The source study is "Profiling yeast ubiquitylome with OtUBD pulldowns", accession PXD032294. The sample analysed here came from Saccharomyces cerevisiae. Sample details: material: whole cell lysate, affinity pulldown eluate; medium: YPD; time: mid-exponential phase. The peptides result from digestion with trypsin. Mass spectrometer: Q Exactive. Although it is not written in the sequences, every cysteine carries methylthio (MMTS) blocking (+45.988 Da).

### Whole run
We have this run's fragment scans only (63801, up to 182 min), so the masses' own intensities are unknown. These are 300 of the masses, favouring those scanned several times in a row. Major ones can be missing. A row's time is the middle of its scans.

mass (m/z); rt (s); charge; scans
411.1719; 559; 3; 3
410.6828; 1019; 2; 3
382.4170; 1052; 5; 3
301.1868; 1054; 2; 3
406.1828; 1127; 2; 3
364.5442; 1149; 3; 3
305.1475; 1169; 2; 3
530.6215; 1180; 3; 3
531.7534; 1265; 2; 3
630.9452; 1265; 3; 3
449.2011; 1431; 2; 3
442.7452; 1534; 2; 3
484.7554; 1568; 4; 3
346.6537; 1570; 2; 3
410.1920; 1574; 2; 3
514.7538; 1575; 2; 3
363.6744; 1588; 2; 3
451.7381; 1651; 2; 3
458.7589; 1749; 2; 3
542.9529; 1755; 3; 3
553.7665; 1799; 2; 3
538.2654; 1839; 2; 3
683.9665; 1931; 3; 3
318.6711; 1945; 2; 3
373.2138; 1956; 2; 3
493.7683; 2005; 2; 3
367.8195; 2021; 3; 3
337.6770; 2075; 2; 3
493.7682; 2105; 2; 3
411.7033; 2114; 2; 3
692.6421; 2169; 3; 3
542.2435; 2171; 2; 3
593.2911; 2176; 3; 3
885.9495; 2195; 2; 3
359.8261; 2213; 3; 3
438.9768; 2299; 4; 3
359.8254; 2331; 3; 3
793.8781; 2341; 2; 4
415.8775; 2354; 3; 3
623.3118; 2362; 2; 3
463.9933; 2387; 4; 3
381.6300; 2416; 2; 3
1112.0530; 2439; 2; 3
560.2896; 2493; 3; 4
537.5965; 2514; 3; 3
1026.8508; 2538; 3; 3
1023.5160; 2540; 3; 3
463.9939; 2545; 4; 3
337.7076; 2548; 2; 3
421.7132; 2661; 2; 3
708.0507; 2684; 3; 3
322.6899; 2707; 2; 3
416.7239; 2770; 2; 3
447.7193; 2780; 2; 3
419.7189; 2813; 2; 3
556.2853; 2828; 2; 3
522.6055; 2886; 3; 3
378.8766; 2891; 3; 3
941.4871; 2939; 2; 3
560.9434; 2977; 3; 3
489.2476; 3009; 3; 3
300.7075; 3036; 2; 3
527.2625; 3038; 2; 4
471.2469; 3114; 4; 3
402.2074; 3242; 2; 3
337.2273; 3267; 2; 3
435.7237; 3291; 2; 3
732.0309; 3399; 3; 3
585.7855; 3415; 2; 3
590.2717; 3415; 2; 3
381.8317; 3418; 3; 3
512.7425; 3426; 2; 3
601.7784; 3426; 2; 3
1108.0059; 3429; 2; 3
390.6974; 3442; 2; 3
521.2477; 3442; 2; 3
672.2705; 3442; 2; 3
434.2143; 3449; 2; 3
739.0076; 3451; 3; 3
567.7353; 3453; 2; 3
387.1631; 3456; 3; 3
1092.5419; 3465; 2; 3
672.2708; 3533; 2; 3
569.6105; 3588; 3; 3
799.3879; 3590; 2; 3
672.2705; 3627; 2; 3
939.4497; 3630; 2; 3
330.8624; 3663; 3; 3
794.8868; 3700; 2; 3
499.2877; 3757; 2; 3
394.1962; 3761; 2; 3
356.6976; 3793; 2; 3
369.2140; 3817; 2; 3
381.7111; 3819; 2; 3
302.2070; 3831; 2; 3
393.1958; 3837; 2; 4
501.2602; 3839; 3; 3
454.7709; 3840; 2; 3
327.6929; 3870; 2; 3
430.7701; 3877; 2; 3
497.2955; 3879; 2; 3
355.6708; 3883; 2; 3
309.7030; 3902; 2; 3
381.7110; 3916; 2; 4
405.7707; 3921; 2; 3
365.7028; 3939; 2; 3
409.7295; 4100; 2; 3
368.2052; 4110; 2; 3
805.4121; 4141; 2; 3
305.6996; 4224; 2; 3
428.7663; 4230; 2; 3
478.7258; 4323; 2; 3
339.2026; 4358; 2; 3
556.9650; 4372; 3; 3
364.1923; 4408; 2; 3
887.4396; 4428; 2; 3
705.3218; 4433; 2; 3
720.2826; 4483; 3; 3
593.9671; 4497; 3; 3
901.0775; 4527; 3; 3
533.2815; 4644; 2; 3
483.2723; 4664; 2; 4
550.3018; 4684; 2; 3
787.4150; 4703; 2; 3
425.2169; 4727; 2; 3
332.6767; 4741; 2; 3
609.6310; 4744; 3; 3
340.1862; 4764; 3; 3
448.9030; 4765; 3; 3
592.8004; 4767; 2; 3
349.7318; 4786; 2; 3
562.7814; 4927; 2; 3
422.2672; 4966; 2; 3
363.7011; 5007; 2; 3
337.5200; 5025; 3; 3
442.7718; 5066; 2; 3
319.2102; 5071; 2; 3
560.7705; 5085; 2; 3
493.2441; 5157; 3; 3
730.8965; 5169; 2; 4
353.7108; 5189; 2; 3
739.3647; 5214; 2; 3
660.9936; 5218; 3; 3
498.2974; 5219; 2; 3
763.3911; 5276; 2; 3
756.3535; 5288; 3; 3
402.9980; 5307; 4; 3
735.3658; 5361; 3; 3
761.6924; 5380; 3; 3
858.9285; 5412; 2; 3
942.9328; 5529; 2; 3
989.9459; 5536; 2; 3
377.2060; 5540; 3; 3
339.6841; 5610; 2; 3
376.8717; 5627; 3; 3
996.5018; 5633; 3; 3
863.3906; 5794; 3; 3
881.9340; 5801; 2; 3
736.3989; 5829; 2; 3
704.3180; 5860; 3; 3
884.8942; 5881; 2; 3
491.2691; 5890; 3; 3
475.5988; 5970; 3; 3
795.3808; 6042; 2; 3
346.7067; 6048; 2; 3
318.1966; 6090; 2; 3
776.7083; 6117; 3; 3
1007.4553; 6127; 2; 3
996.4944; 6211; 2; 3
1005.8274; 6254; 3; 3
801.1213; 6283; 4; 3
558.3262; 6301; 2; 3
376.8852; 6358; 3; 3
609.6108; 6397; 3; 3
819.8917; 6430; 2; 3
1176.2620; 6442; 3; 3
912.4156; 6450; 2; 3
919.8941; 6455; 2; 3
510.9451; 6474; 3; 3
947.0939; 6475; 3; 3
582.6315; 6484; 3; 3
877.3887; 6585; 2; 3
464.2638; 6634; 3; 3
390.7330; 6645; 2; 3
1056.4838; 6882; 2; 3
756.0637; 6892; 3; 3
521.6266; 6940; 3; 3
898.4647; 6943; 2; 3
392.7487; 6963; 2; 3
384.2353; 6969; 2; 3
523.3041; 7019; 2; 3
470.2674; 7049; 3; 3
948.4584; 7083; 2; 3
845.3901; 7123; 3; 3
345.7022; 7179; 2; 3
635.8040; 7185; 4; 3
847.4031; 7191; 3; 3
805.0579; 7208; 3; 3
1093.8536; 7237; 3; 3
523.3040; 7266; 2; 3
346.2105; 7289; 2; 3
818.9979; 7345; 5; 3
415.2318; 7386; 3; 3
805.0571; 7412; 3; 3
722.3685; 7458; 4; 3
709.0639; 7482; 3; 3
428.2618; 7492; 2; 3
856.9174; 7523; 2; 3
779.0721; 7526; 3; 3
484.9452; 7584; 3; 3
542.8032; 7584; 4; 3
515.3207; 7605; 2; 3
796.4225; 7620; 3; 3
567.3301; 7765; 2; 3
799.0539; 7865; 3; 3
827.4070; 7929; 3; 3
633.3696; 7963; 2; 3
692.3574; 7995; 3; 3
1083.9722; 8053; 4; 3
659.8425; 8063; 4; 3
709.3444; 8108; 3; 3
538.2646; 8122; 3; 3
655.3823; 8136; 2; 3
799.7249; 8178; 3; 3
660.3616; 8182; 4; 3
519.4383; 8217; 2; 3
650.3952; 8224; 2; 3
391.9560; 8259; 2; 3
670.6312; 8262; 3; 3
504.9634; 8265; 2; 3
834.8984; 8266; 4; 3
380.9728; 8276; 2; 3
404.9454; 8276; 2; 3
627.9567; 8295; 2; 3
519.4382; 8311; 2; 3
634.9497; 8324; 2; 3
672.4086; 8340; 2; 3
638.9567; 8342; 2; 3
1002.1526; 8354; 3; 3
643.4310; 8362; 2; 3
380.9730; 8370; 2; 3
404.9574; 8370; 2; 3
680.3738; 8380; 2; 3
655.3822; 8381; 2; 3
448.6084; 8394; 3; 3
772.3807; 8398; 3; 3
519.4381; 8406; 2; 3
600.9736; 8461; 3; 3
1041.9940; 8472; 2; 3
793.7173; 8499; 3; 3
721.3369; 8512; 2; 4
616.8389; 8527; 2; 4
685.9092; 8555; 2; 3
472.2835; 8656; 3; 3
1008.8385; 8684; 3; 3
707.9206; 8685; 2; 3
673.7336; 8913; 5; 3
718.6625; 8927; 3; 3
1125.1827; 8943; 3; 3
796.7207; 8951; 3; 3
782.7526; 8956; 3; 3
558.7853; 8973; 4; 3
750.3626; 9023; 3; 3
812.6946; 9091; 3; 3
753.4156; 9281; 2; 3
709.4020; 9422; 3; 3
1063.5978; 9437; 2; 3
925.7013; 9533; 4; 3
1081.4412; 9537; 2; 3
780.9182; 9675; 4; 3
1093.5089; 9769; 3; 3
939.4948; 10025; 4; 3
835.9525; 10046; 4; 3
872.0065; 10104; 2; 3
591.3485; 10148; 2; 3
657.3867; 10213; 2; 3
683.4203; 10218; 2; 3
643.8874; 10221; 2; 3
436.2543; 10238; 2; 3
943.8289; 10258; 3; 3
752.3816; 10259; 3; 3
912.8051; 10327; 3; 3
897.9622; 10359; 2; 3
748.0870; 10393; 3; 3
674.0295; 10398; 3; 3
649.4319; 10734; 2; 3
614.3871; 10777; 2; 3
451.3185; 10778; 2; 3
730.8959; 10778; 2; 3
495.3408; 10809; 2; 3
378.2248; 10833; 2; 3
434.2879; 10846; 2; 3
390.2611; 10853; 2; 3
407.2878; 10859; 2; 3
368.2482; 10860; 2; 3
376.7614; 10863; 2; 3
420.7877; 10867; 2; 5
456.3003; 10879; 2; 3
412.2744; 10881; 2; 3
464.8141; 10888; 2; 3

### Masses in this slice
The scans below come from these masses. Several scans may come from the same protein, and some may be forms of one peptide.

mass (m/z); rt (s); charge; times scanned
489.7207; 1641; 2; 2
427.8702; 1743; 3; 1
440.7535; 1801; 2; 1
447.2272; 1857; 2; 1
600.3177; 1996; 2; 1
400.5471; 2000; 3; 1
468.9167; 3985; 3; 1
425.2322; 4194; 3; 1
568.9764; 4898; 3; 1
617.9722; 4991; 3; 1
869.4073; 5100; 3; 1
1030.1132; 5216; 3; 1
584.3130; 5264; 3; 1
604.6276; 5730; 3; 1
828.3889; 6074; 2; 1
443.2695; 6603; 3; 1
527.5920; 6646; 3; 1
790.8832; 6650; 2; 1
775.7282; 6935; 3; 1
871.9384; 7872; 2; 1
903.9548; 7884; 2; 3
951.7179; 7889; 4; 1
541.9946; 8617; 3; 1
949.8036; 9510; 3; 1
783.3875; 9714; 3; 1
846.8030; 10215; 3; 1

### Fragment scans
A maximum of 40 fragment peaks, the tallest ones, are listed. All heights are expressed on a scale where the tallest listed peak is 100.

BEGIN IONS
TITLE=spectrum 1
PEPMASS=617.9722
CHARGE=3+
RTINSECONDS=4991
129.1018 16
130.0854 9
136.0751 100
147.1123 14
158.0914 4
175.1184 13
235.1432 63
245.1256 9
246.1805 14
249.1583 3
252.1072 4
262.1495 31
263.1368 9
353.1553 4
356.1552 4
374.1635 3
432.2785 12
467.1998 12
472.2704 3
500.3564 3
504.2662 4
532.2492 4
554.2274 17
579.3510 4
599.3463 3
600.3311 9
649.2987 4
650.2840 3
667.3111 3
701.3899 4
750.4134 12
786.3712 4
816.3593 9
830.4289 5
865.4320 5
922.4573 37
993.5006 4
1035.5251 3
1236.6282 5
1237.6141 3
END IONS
Candidate: YVTNHNSLGDGNFSVVK isolated at M+1 - near certain, 99%
Peak labels: 129.1018 is y(1)-H2O, 130.0854 is y(1)-NH3, 136.0751 is immonium Y, 147.1123 is y(1), 235.1432 is a(2), 245.1256 is b(2)-H2O, 246.1805 is y(2), 252.1072 is int. NH, 263.1368 is b(2), 353.1553 is int. TNH, 432.2785 is y(4), 467.1998 is int. TNHN, 579.3510 is y(5), 750.4134 is y(7), 786.3712 is y(15)-NH3++, 816.3593 is b(7), 865.4320 is y(8), 922.4573 is y(9), 1236.6282 is y(12)

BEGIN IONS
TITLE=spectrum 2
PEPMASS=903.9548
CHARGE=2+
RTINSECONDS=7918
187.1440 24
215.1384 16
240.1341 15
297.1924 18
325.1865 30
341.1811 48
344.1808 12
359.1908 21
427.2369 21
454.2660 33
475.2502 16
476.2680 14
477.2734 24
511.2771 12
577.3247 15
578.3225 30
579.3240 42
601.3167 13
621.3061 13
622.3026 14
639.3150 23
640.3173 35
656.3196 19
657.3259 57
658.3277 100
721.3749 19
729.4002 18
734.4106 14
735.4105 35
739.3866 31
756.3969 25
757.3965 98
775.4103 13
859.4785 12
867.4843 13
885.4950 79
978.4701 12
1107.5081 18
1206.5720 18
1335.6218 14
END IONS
Candidate: no peptide assigned

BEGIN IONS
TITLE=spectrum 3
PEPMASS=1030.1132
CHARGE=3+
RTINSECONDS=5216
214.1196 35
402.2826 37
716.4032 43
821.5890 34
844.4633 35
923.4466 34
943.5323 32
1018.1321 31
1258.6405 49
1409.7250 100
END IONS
Candidate: VNGEDTFSM[Oxidation]EDGIGDEDEGEVQNAEVKR isolated at M+3 - toss-up, 60%
Peak labels: 214.1196 is b(2), 402.2826 is y(3), 716.4032 is y(6), 844.4633 is y(7), 943.5323 is y(8), 1258.6405 is y(11)

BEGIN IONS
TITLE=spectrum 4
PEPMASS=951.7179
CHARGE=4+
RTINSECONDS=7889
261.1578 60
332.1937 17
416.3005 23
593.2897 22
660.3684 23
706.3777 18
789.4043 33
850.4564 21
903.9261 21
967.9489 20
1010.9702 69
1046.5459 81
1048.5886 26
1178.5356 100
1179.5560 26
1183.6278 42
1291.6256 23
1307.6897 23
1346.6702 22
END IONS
Candidate: FISNSFKPYVLTDASLSQSNEENSVSAVEEDKIR - toss-up, 60%
Peak labels: 261.1578 is b(2), 416.3005 is y(3), 660.3684 is y(5), 789.4043 is y(6), 1010.9702 is y(18)++, 1046.5459 is y(9), 1183.6278 is b(10), 1346.6702 is y(12)

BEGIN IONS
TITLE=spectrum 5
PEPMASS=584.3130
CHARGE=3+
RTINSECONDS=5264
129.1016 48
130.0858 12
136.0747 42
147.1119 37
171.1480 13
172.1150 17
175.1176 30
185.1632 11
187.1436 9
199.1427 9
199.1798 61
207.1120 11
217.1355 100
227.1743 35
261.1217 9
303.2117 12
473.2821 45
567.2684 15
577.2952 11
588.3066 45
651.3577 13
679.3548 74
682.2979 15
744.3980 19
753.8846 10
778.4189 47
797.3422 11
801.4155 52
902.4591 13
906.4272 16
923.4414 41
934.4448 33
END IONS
Candidate: YRPYVVATGGVDNAIR - near certain, 99%
Peak labels: 136.0747 is immonium Y, 171.1480 is int. VV-CO, 175.1176 is y(1), 199.1427 is int. VV, 261.1217 is int. PY, 473.2821 is y(4), 588.3066 is y(5), 651.3577 is a(5), 679.3548 is b(5), 744.3980 is y(7), 778.4189 is b(6), 801.4155 is y(8), 902.4591 is y(9)

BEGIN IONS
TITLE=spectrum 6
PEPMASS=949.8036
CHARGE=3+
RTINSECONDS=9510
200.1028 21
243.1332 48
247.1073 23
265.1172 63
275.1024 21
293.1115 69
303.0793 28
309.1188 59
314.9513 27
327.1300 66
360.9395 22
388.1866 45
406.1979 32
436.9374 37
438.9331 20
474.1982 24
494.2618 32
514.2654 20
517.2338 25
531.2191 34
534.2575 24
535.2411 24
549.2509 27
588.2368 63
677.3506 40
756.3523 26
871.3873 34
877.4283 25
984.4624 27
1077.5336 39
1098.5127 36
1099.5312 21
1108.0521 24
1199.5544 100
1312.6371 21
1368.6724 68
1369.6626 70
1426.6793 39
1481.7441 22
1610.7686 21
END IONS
Candidate: EYLEVAQYLQEIYQTDAIKSDEAK - very likely, 90%
Peak labels: 265.1172 is a(2), 275.1024 is b(2)-H2O, 293.1115 is b(2), 388.1866 is b(3)-H2O, 406.1979 is b(3), 517.2338 is b(4)-H2O, 534.2575 is int. YLQE, 535.2411 is b(4), 549.2509 is y(5), 677.3506 is y(6), 1077.5336 is y(10), 1368.6724 is y(12), 1481.7441 is y(13), 1610.7686 is y(14)

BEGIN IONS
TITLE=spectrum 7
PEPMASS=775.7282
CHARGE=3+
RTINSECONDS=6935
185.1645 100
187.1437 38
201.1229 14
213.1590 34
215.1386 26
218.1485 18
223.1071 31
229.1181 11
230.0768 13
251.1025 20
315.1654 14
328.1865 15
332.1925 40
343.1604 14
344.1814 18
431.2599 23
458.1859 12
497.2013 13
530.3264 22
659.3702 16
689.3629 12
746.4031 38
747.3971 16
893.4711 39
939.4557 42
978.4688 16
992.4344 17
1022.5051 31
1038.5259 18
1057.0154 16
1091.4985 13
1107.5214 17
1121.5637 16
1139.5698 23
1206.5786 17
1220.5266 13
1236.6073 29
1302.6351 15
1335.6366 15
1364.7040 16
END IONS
Candidate: IVDNLDYQKDVEFSEVVNAK - near certain, 99%
Peak labels: 185.1645 is a(2), 201.1229 is y(2)-NH3, 213.1590 is b(2), 218.1485 is y(2), 229.1181 is int. LD, 230.0768 is int. DN, 315.1654 is y(3)-NH3, 328.1865 is b(3), 332.1925 is y(3), 343.1604 is int. DNL, 431.2599 is y(4), 458.1859 is int. DNLD, 530.3264 is y(5), 659.3702 is y(6), 746.4031 is y(7), 893.4711 is y(8), 1022.5051 is y(9), 1057.0154 is y(18)++, 1236.6073 is y(11), 1364.7040 is y(12)

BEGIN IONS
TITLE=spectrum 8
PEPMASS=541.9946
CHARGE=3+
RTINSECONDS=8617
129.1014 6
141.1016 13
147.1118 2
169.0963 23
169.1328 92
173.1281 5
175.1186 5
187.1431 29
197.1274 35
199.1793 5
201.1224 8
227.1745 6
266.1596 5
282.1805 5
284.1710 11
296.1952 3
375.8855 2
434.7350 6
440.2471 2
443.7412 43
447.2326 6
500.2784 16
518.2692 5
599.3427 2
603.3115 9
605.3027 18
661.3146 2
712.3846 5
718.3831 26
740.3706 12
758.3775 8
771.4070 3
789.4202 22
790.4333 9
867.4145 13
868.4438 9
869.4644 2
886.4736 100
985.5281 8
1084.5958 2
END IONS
Candidate: LSLLLVEDKIPLDR - very likely, 90%
Peak labels: 173.1281 is a(2), 175.1186 is y(1), 201.1224 is b(2), 296.1952 is b(3)-H2O, 500.2784 is y(4), 599.3427 is y(10)++, 985.5281 is y(8), 1084.5958 is y(9)

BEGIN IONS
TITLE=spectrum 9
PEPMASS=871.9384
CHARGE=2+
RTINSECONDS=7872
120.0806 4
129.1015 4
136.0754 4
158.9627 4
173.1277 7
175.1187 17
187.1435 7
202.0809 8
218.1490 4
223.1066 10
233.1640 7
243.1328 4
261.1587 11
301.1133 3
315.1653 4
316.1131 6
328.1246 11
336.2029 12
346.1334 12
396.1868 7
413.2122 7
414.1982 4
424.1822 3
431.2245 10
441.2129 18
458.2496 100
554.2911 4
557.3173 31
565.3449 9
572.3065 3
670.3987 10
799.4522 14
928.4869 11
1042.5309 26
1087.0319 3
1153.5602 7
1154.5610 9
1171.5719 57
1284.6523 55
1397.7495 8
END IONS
Candidate: GSNSLIENEEIVPWR - near certain, 99%
Peak labels: 175.1187 is y(1), 202.0809 is int. SN, 243.1328 is int. IE, 315.1653 is int. NSL, 328.1246 is b(4)-H2O, 346.1334 is b(4), 441.2129 is b(5)-H2O, 458.2496 is y(3), 554.2911 is b(6)-H2O, 557.3173 is y(4), 572.3065 is b(6), 670.3987 is y(5), 799.4522 is y(6), 928.4869 is y(7), 1042.5309 is y(8), 1153.5602 is y(9)-H2O, 1154.5610 is y(9)-NH3, 1171.5719 is y(9), 1284.6523 is y(10), 1397.7495 is y(11)

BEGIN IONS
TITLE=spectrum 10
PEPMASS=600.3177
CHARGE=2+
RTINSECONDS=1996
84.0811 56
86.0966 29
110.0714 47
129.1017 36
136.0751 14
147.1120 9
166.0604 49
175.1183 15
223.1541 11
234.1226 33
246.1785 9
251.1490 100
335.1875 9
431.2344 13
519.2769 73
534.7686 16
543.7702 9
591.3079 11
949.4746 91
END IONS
Candidate: IHTETVPSSTK - near certain, 99%
Peak labels: 84.0811 is immonium K-NH3, 86.0966 is immonium L/I, 110.0714 is immonium H, 129.1017 is y(1)-H2O, 147.1120 is y(1), 223.1541 is a(2), 251.1490 is b(2), 335.1875 is y(3), 519.2769 is y(5), 534.7686 is y(10)-H2O++, 543.7702 is y(10)++, 591.3079 is precursor-H2O++, 949.4746 is y(9)

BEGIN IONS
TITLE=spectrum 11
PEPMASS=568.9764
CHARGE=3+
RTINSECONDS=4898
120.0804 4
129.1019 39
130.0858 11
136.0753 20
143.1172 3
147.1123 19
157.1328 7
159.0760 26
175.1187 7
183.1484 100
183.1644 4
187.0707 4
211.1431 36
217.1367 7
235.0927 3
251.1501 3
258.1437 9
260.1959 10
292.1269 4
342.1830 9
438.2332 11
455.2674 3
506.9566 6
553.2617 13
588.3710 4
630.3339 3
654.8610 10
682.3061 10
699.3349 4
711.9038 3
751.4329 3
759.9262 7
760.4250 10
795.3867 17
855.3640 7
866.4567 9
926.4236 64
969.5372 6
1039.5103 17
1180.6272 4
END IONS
Candidate: DAPIKADKDYSQILK - near certain, 99%
Peak labels: 129.1019 is y(1)-H2O, 130.0858 is y(1)-NH3, 136.0753 is immonium Y, 147.1123 is y(1), 159.0760 is a(2), 187.0707 is b(2), 260.1959 is y(2), 506.9566 is y(13)+++, 588.3710 is y(5), 654.8610 is y(11)++, 751.4329 is y(6), 759.9262 is y(13)++, 760.4250 is y(13)++ M+1, 866.4567 is y(7), 1180.6272 is y(10)

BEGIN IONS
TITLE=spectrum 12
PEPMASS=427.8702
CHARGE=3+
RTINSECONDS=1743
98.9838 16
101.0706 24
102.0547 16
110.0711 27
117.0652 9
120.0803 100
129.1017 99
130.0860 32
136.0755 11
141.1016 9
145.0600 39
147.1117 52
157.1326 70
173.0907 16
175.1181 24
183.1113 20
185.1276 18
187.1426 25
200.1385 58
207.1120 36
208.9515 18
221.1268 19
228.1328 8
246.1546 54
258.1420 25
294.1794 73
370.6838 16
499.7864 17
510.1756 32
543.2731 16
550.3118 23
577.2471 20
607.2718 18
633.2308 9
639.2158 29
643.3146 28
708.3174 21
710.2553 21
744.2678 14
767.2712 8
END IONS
Candidate: NLQGEHHGDFK - very likely, 90%
Peak labels: 101.0706 is immonium Q, 102.0547 is immonium E, 110.0711 is immonium H, 120.0803 is immonium F, 129.1017 is y(1)-H2O, 130.0860 is y(1)-NH3, 147.1117 is y(1), 200.1385 is a(2), 228.1328 is b(2), 294.1794 is y(2), 370.6838 is y(6)++

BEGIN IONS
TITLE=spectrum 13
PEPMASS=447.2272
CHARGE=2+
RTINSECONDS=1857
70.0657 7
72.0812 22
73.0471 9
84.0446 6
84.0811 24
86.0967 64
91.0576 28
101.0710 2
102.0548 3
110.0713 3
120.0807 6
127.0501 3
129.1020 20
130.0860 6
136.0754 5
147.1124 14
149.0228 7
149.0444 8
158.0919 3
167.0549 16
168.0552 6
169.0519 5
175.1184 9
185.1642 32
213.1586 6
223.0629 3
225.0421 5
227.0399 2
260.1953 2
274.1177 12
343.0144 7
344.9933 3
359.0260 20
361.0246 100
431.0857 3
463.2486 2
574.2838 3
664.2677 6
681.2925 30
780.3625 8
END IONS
Candidate: IVNNYDR - very likely, 90%
Peak labels: 72.0812 is immonium V, 86.0967 is immonium L/I, 136.0754 is immonium Y, 158.0919 is y(1)-NH3, 175.1184 is y(1), 185.1642 is a(2), 213.1586 is b(2), 664.2677 is y(5)-NH3, 681.2925 is y(5), 780.3625 is y(6)

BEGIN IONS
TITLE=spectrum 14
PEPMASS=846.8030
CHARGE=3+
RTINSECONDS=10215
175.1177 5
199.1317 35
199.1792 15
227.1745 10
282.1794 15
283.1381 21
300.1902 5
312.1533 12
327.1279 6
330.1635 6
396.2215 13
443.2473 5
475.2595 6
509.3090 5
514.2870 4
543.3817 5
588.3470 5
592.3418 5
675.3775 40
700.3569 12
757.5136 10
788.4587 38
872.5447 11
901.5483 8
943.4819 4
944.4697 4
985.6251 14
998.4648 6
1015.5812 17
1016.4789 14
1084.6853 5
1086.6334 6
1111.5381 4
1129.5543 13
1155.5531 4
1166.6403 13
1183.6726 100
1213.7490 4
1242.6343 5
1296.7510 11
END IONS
Candidate: LSEIESLDEILLPANLLSLNSVR - near certain, 99%
Peak labels: 175.1177 is y(1), 199.1792 is int. IL-CO, 227.1745 is int. IL, 282.1794 is int. LPA, 283.1381 is int. PAN, 312.1533 is b(3)-H2O, 330.1635 is b(3), 396.2215 is int. LPAN, 443.2473 is b(4), 475.2595 is y(4), 509.3090 is int. PANLL, 588.3470 is y(5), 592.3418 is y(11)++, 675.3775 is y(6), 788.4587 is y(7), 901.5483 is y(8), 998.4648 is b(9)-H2O, 1015.5812 is y(9), 1016.4789 is b(9), 1086.6334 is y(10), 1111.5381 is b(10)-H2O, 1129.5543 is b(10), 1166.6403 is y(11)-NH3, 1183.6726 is y(11), 1242.6343 is b(11), 1296.7510 is y(12)

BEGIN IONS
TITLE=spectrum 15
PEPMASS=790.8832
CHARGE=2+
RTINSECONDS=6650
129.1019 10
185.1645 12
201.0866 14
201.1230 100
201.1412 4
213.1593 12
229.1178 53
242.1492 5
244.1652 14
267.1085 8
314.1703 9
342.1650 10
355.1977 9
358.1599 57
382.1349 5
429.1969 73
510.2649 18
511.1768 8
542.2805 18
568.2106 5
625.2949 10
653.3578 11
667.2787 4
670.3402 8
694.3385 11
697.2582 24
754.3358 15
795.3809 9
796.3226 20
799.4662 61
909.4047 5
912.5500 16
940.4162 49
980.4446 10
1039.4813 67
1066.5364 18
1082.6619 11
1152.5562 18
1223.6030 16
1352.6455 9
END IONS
Candidate: DIEAIVWEDHEPK - near certain, 99%
Peak labels: 129.1019 is y(1)-H2O, 185.1645 is int. IV-CO, 201.0866 is int. EA, 201.1230 is a(2), 213.1593 is int. IV, 229.1178 is b(2), 244.1652 is y(2), 267.1085 is int. HE, 314.1703 is int. IEA, 355.1977 is y(3)-H2O, 358.1599 is b(3), 382.1349 is int. EDH, 429.1969 is b(4), 510.2649 is y(4), 511.1768 is int. EDHE, 542.2805 is b(5), 568.2106 is int. WEDH, 625.2949 is y(5), 754.3358 is y(6), 940.4162 is y(7), 1039.4813 is y(8), 1152.5562 is y(9), 1223.6030 is y(10), 1352.6455 is y(11)

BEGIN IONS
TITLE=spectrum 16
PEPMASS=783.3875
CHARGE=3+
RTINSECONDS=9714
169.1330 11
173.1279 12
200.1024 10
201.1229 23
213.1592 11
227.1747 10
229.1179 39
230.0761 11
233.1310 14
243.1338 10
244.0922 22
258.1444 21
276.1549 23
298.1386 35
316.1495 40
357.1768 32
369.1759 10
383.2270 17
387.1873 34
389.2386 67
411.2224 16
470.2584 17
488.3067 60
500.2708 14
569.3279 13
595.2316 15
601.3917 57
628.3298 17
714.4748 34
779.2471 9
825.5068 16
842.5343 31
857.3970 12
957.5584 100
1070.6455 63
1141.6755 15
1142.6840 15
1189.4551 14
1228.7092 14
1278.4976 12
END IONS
Candidate: IDSLAQNDCNSALDQLLVLEK - near certain, 99%
Peak labels: 200.1024 is int. AQ, 201.1229 is a(2), 213.1592 is int. LV, 227.1747 is int. LL, 229.1179 is b(2), 230.0761 is int. ND, 243.1338 is int. LE, 244.0922 is int. DQ, 258.1444 is y(2)-H2O, 276.1549 is y(2), 298.1386 is b(3)-H2O, 316.1495 is b(3), 357.1768 is int. LDQ, 387.1873 is int. DSLA, 389.2386 is y(3), 411.2224 is b(4)-H2O, 470.2584 is int. LDQL, 488.3067 is y(4), 500.2708 is b(5), 601.3917 is y(5), 628.3298 is b(6), 714.4748 is y(6), 825.5068 is y(7)-NH3, 842.5343 is y(7), 857.3970 is b(8), 957.5584 is y(8), 1070.6455 is y(9), 1141.6755 is y(10), 1142.6840 is y(10) M+1, 1189.4551 is b(11)-H2O, 1228.7092 is y(11), 1278.4976 is b(12)

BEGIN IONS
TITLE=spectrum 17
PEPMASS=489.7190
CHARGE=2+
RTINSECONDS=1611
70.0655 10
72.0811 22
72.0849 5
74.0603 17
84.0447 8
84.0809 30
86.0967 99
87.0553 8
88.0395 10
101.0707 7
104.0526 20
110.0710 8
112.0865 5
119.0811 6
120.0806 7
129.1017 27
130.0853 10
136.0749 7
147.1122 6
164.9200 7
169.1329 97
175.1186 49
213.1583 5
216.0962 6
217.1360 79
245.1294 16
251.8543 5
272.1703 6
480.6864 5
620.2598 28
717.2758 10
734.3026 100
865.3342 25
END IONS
Candidate: LMNENSDR - near certain, 99%
Peak labels: 84.0447 is immonium E-H2O, 86.0967 is immonium L/I, 87.0553 is immonium N, 88.0395 is immonium D, 104.0526 is immonium M, 112.0865 is immonium R-NH3, 175.1186 is y(1), 217.1360 is a(2), 245.1294 is b(2), 620.2598 is y(5), 717.2758 is y(6)-NH3, 734.3026 is y(6), 865.3342 is y(7)

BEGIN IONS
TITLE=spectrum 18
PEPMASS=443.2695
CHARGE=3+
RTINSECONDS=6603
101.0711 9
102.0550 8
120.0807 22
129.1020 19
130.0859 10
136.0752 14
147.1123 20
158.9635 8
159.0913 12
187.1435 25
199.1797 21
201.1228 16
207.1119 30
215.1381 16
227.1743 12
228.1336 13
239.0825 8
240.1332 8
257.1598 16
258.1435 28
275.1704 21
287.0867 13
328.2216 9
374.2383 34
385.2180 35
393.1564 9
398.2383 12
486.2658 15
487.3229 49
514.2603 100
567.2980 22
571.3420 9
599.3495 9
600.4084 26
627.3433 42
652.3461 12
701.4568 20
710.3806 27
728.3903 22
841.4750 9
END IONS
Candidate: no reliable match

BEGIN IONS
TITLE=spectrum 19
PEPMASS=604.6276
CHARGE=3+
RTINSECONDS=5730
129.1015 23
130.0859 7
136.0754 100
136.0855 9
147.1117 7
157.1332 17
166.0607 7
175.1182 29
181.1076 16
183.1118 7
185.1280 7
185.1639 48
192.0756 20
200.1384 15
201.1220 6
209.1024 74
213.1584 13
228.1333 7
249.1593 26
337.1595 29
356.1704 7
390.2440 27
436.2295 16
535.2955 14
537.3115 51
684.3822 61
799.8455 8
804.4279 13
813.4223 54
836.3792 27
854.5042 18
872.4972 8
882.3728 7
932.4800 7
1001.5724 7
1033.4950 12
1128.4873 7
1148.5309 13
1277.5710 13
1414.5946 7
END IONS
Candidate: AHQVVEDGYEFFSKR - near certain, 99%
Peak labels: 136.0754 is immonium Y, 175.1182 is y(1), 181.1076 is a(2), 200.1384 is int. QV-CO, 209.1024 is b(2), 228.1333 is int. QV, 337.1595 is b(3), 390.2440 is y(3), 436.2295 is b(4), 535.2955 is b(5), 537.3115 is y(4), 684.3822 is y(5), 813.4223 is y(6), 836.3792 is b(8), 1033.4950 is y(8), 1128.4873 is b(10), 1148.5309 is y(9), 1277.5710 is y(10)

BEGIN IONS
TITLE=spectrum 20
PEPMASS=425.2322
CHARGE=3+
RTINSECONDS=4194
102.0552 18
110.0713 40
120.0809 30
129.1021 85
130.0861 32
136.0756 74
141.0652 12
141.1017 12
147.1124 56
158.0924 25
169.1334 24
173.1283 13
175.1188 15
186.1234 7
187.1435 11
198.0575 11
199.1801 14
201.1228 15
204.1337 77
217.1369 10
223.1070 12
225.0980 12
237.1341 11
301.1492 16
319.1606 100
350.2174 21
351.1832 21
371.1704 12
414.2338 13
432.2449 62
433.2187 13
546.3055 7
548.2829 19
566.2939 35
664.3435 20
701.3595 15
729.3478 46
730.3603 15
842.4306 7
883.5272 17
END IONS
Candidate: LVHSEYLIN[Deamidated]GK - near certain, 99%
Peak labels: 102.0552 is immonium E, 110.0713 is immonium H, 129.1021 is y(1)-H2O, 130.0861 is y(1)-NH3, 136.0756 is immonium Y, 147.1124 is y(1), 186.1234 is y(2)-H2O, 204.1337 is y(2), 225.0980 is int. HS, 237.1341 is int. VH, 301.1492 is y(3)-H2O, 319.1606 is y(3), 350.2174 is b(3), 414.2338 is y(4)-H2O, 432.2449 is y(4), 548.2829 is b(5)-H2O, 566.2939 is b(5), 701.3595 is a(6), 729.3478 is b(6), 842.4306 is b(7)

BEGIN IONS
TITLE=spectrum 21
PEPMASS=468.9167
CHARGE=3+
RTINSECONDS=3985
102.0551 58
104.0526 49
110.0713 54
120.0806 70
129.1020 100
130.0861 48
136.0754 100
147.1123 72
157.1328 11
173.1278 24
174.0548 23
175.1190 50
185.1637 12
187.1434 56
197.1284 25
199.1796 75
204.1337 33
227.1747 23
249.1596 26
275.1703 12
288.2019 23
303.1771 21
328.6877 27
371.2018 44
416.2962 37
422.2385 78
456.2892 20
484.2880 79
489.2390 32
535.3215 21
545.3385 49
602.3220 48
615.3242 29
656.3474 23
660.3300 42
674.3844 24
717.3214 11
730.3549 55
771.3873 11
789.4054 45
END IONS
Candidate: VRDLMDEELRK isolated at M+1 - near certain, 99%
Peak labels: 102.0551 is immonium E, 104.0526 is immonium M, 120.0806 is b(2)-NH3++, 129.1020 is y(1)-H2O, 130.0861 is y(1)-NH3, 147.1123 is y(1), 328.6877 is y(5)-H2O++, 371.2018 is b(3), 416.2962 is y(3), 456.2892 is a(4), 484.2880 is b(4), 545.3385 is y(4), 615.3242 is b(5), 674.3844 is y(5), 730.3549 is b(6), 771.3873 is y(6)-H2O, 789.4054 is y(6)

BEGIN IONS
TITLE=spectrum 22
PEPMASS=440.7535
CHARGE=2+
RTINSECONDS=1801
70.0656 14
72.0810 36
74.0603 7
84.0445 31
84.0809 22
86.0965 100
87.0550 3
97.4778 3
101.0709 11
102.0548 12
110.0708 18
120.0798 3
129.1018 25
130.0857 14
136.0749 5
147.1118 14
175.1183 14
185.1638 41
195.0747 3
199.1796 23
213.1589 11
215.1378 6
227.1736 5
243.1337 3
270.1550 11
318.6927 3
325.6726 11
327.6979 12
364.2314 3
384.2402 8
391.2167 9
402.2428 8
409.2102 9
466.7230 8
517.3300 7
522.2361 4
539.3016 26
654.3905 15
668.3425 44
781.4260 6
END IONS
Candidate: VIEHNLR - near certain, 99%
Peak labels: 72.0810 is immonium V, 84.0445 is immonium E-H2O, 86.0965 is immonium L/I, 87.0550 is immonium N, 102.0548 is immonium E, 110.0708 is immonium H, 175.1183 is y(1), 185.1638 is a(2), 213.1589 is b(2), 215.1378 is int. IE-CO, 243.1337 is int. IE, 270.1550 is y(4)++, 325.6726 is y(5)-H2O++, 391.2167 is y(6)++, 402.2428 is y(3), 539.3016 is y(4), 668.3425 is y(5), 781.4260 is y(6)

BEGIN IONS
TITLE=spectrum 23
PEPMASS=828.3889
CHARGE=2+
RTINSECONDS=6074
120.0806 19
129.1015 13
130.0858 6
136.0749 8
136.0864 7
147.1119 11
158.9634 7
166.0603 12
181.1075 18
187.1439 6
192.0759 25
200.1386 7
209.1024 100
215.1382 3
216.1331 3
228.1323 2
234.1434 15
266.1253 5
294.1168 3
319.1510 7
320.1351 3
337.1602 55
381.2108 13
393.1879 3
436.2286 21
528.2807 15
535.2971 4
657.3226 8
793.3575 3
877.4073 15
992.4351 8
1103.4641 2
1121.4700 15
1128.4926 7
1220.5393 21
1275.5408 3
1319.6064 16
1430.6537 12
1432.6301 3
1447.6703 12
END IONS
Compared with scan 19, the neutral mass is about 156.10 Da lighter. Recurring here: scan 19's b(2), b(3), b(4), b(5) and b(10). Moved by the same mass: scan 19's y(3) to 234.1434 (y(2) here), y(4) to 381.2108 (y(3) here), y(5) to 528.2807 (y(4) here), y(6) to 657.3226 (y(5) here), y(8) to 877.4073 (y(7) here).
Candidate: AHQVVEDGYEFFSK - near certain, 99%
Peak labels: 120.0806 is immonium F, 129.1015 is y(1)-H2O, 130.0858 is y(1)-NH3, 136.0749 is immonium Y, 147.1119 is y(1), 181.1075 is a(2), 200.1386 is int. QV-CO, 209.1024 is b(2), 216.1331 is y(2)-H2O, 228.1323 is int. QV, 234.1434 is y(2), 266.1253 is int. HQ, 319.1510 is b(3)-H2O, 320.1351 is b(3)-NH3, 337.1602 is b(3), 381.2108 is y(3), 436.2286 is b(4), 528.2807 is y(4), 535.2971 is b(5), 657.3226 is y(5), 877.4073 is y(7), 992.4351 is y(8), 1103.4641 is y(9)-H2O, 1121.4700 is y(9), 1128.4926 is b(10), 1220.5393 is y(10), 1319.6064 is y(11), 1430.6537 is y(12)-NH3, 1447.6703 is y(12)

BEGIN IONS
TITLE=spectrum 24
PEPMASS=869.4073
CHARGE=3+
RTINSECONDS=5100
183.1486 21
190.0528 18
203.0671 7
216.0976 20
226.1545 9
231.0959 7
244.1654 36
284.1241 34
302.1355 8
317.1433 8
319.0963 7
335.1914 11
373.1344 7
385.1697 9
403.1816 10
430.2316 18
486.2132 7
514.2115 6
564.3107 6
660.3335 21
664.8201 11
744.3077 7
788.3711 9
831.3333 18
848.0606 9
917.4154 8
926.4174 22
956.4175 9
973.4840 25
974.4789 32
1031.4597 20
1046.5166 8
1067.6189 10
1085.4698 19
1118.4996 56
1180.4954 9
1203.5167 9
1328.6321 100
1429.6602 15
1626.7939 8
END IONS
Candidate: DSVTETESISQTPISNEQTEGEPK - very likely, 90%
Peak labels: 203.0671 is b(2), 216.0976 is int. SQ, 226.1545 is y(2)-H2O, 231.0959 is int. TE, 244.1654 is y(2), 284.1241 is b(3)-H2O, 302.1355 is b(3), 317.1433 is int. SQT, 385.1697 is b(4)-H2O, 403.1816 is b(4), 430.2316 is y(4), 514.2115 is b(5)-H2O, 664.8201 is y(12)++, 744.3077 is b(7)-H2O, 788.3711 is y(7), 831.3333 is b(8)-H2O, 917.4154 is y(8), 1031.4597 is y(9), 1118.4996 is y(10), 1328.6321 is y(12), 1429.6602 is y(13)

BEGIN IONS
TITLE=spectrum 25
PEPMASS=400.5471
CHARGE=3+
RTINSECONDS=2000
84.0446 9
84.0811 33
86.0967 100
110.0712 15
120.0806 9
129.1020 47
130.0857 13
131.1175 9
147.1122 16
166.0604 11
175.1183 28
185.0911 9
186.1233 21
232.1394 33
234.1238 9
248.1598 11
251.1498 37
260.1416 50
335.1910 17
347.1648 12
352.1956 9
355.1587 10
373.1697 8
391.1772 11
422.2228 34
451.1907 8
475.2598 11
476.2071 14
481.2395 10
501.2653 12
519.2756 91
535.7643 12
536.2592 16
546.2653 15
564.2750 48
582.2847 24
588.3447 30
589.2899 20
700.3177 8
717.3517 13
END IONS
Same neutral mass as scan 10, in a different charge state and at about the same time. Recurring here: that scan's b(2), y(1), y(3) and y(5).
Candidate: IHTETVPSSTK - near certain, 99%
Peak labels: 84.0446 is immonium E-H2O, 84.0811 is immonium K-NH3, 86.0967 is immonium L/I, 110.0712 is immonium H, 129.1020 is y(1)-H2O, 130.0857 is y(1)-NH3, 147.1122 is y(1), 185.0911 is int. PS, 248.1598 is y(2), 251.1498 is b(2), 260.1416 is y(5)++, 335.1910 is y(3), 352.1956 is b(3), 373.1697 is int. PSST, 422.2228 is y(4), 481.2395 is b(4), 501.2653 is y(5)-H2O, 519.2756 is y(5), 564.2750 is b(5)-H2O, 582.2847 is b(5)

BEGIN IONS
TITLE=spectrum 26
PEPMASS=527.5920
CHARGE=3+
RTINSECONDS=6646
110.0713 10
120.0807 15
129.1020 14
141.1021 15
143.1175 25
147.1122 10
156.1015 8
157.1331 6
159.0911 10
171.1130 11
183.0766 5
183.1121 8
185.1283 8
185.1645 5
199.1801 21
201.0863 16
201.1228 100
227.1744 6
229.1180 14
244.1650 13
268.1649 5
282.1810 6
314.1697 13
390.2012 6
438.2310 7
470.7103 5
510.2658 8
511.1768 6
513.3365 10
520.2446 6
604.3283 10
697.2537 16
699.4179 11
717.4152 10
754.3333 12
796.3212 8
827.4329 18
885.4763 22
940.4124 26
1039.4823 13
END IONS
The same neutral mass as scan 15, in a different charge state and at about the same time. Recurring here: that scan's b(2), y(2), y(4), y(6), y(7) and y(8).
Candidate: DIEAIVWEDHEPK - near certain, 99%
Peak labels: 110.0713 is immonium H, 129.1020 is y(1)-H2O, 147.1122 is y(1), 157.1331 is int. AI-CO, 159.0911 is immonium W, 183.0766 is int. EA-H2O, 185.1283 is int. AI, 201.0863 is int. EA, 201.1228 is a(2), 229.1180 is b(2), 244.1650 is y(2), 314.1697 is int. IEA, 470.7103 is y(7)++, 510.2658 is y(4), 511.1768 is int. EDHE, 520.2446 is y(8)++, 754.3333 is y(6), 827.4329 is b(7), 940.4124 is y(7), 1039.4823 is y(8)

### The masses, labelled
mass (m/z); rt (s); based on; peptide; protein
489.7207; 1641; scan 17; LMNENSDR; BRE5
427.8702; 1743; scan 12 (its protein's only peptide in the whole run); NLQGEHHGDFK; TDA1 (rests on one peptide)
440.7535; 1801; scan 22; VIEHNLR; RPN5
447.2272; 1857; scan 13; IVNNYDR; APM3
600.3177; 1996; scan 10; IHTETVPSSTK; BRE5
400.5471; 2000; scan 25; IHTETVPSSTK; BRE5
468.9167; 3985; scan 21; VRDLMDEELRK isolated at M+1; SKI6
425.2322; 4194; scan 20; LVHSEYLIN[Deamidated]GK; SRP68
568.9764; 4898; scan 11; DAPIKADKDYSQILK; RPN5
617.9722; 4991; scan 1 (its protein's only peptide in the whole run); YVTNHNSLGDGNFSVVK isolated at M+1; TDA1 (rests on one peptide)
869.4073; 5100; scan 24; DSVTETESISQTPISNEQTEGEPK; SRP68
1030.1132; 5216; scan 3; VNGEDTFSM[Oxidation]EDGIGDEDEGEVQNAEVKR isolated at M+3 (uncertain); CAN1, if the peptide is right
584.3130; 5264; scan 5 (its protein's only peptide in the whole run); YRPYVVATGGVDNAIR; PEX7 (rests on one peptide)
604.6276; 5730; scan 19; AHQVVEDGYEFFSKR; GLC7
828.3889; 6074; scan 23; AHQVVEDGYEFFSK; GLC7
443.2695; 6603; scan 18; not assigned; -
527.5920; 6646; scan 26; DIEAIVWEDHEPK; CAN1
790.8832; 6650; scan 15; DIEAIVWEDHEPK; CAN1
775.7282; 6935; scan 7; IVDNLDYQKDVEFSEVVNAK; CAF16
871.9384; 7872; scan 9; GSNSLIENEEIVPWR; APM3
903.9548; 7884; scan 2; not assigned; -
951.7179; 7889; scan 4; FISNSFKPYVLTDASLSQSNEENSVSAVEEDKIR (uncertain); BRE5, if the peptide is right
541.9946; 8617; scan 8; LSLLLVEDKIPLDR; SKI6
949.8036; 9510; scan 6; EYLEVAQYLQEIYQTDAIKSDEAK; RPN5
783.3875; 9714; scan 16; IDSLAQNDCNSALDQLLVLEK; RPN5
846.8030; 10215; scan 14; LSEIESLDEILLPANLLSLNSVR; SRP68

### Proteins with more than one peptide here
- Scans 1 and 12: 2 peptides of Serine/threonine-protein kinase TDA1 (TDA1, Q03533). These scans cover residues 38-54 and 198-208 of its 586 residues.
- Scans 6, 11, 16 and 22: 4 peptides of 26S proteasome regulatory subunit RPN5 (RPN5, Q12250). These scans cover residues 4-18, 24-44, 233-256 and 345-351 of its 445 residues.
- Scans 8 and 21: 2 peptides of Exosome complex component SKI6 (SKI6, P46948). These scans cover residues 196-209 and 224-234 of its 246 residues.
- Scans 9 and 13: 2 peptides of AP-3 complex subunit mu (APM3, P38153). These scans cover residues 114-120 and 188-202 of its 483 residues.
- Scans 10, 17 and 25: 2 peptides of UBP3-associated protein BRE5 (BRE5, P53741). These scans cover residues 233-243 and 356-363 of its 515 residues. Scan 4 may belong here too.
- Scans 14, 20 and 24: 3 peptides of Signal recognition particle subunit SRP68 (SRP68, P38687). These scans cover residues 146-156, 451-473 and 565-588 of its 599 residues.
- Scans 19 and 23: 2 peptides of Serine/threonine-protein phosphatase PP1-2 (GLC7, P32598). These scans cover residues 246-260 of its 312 residues.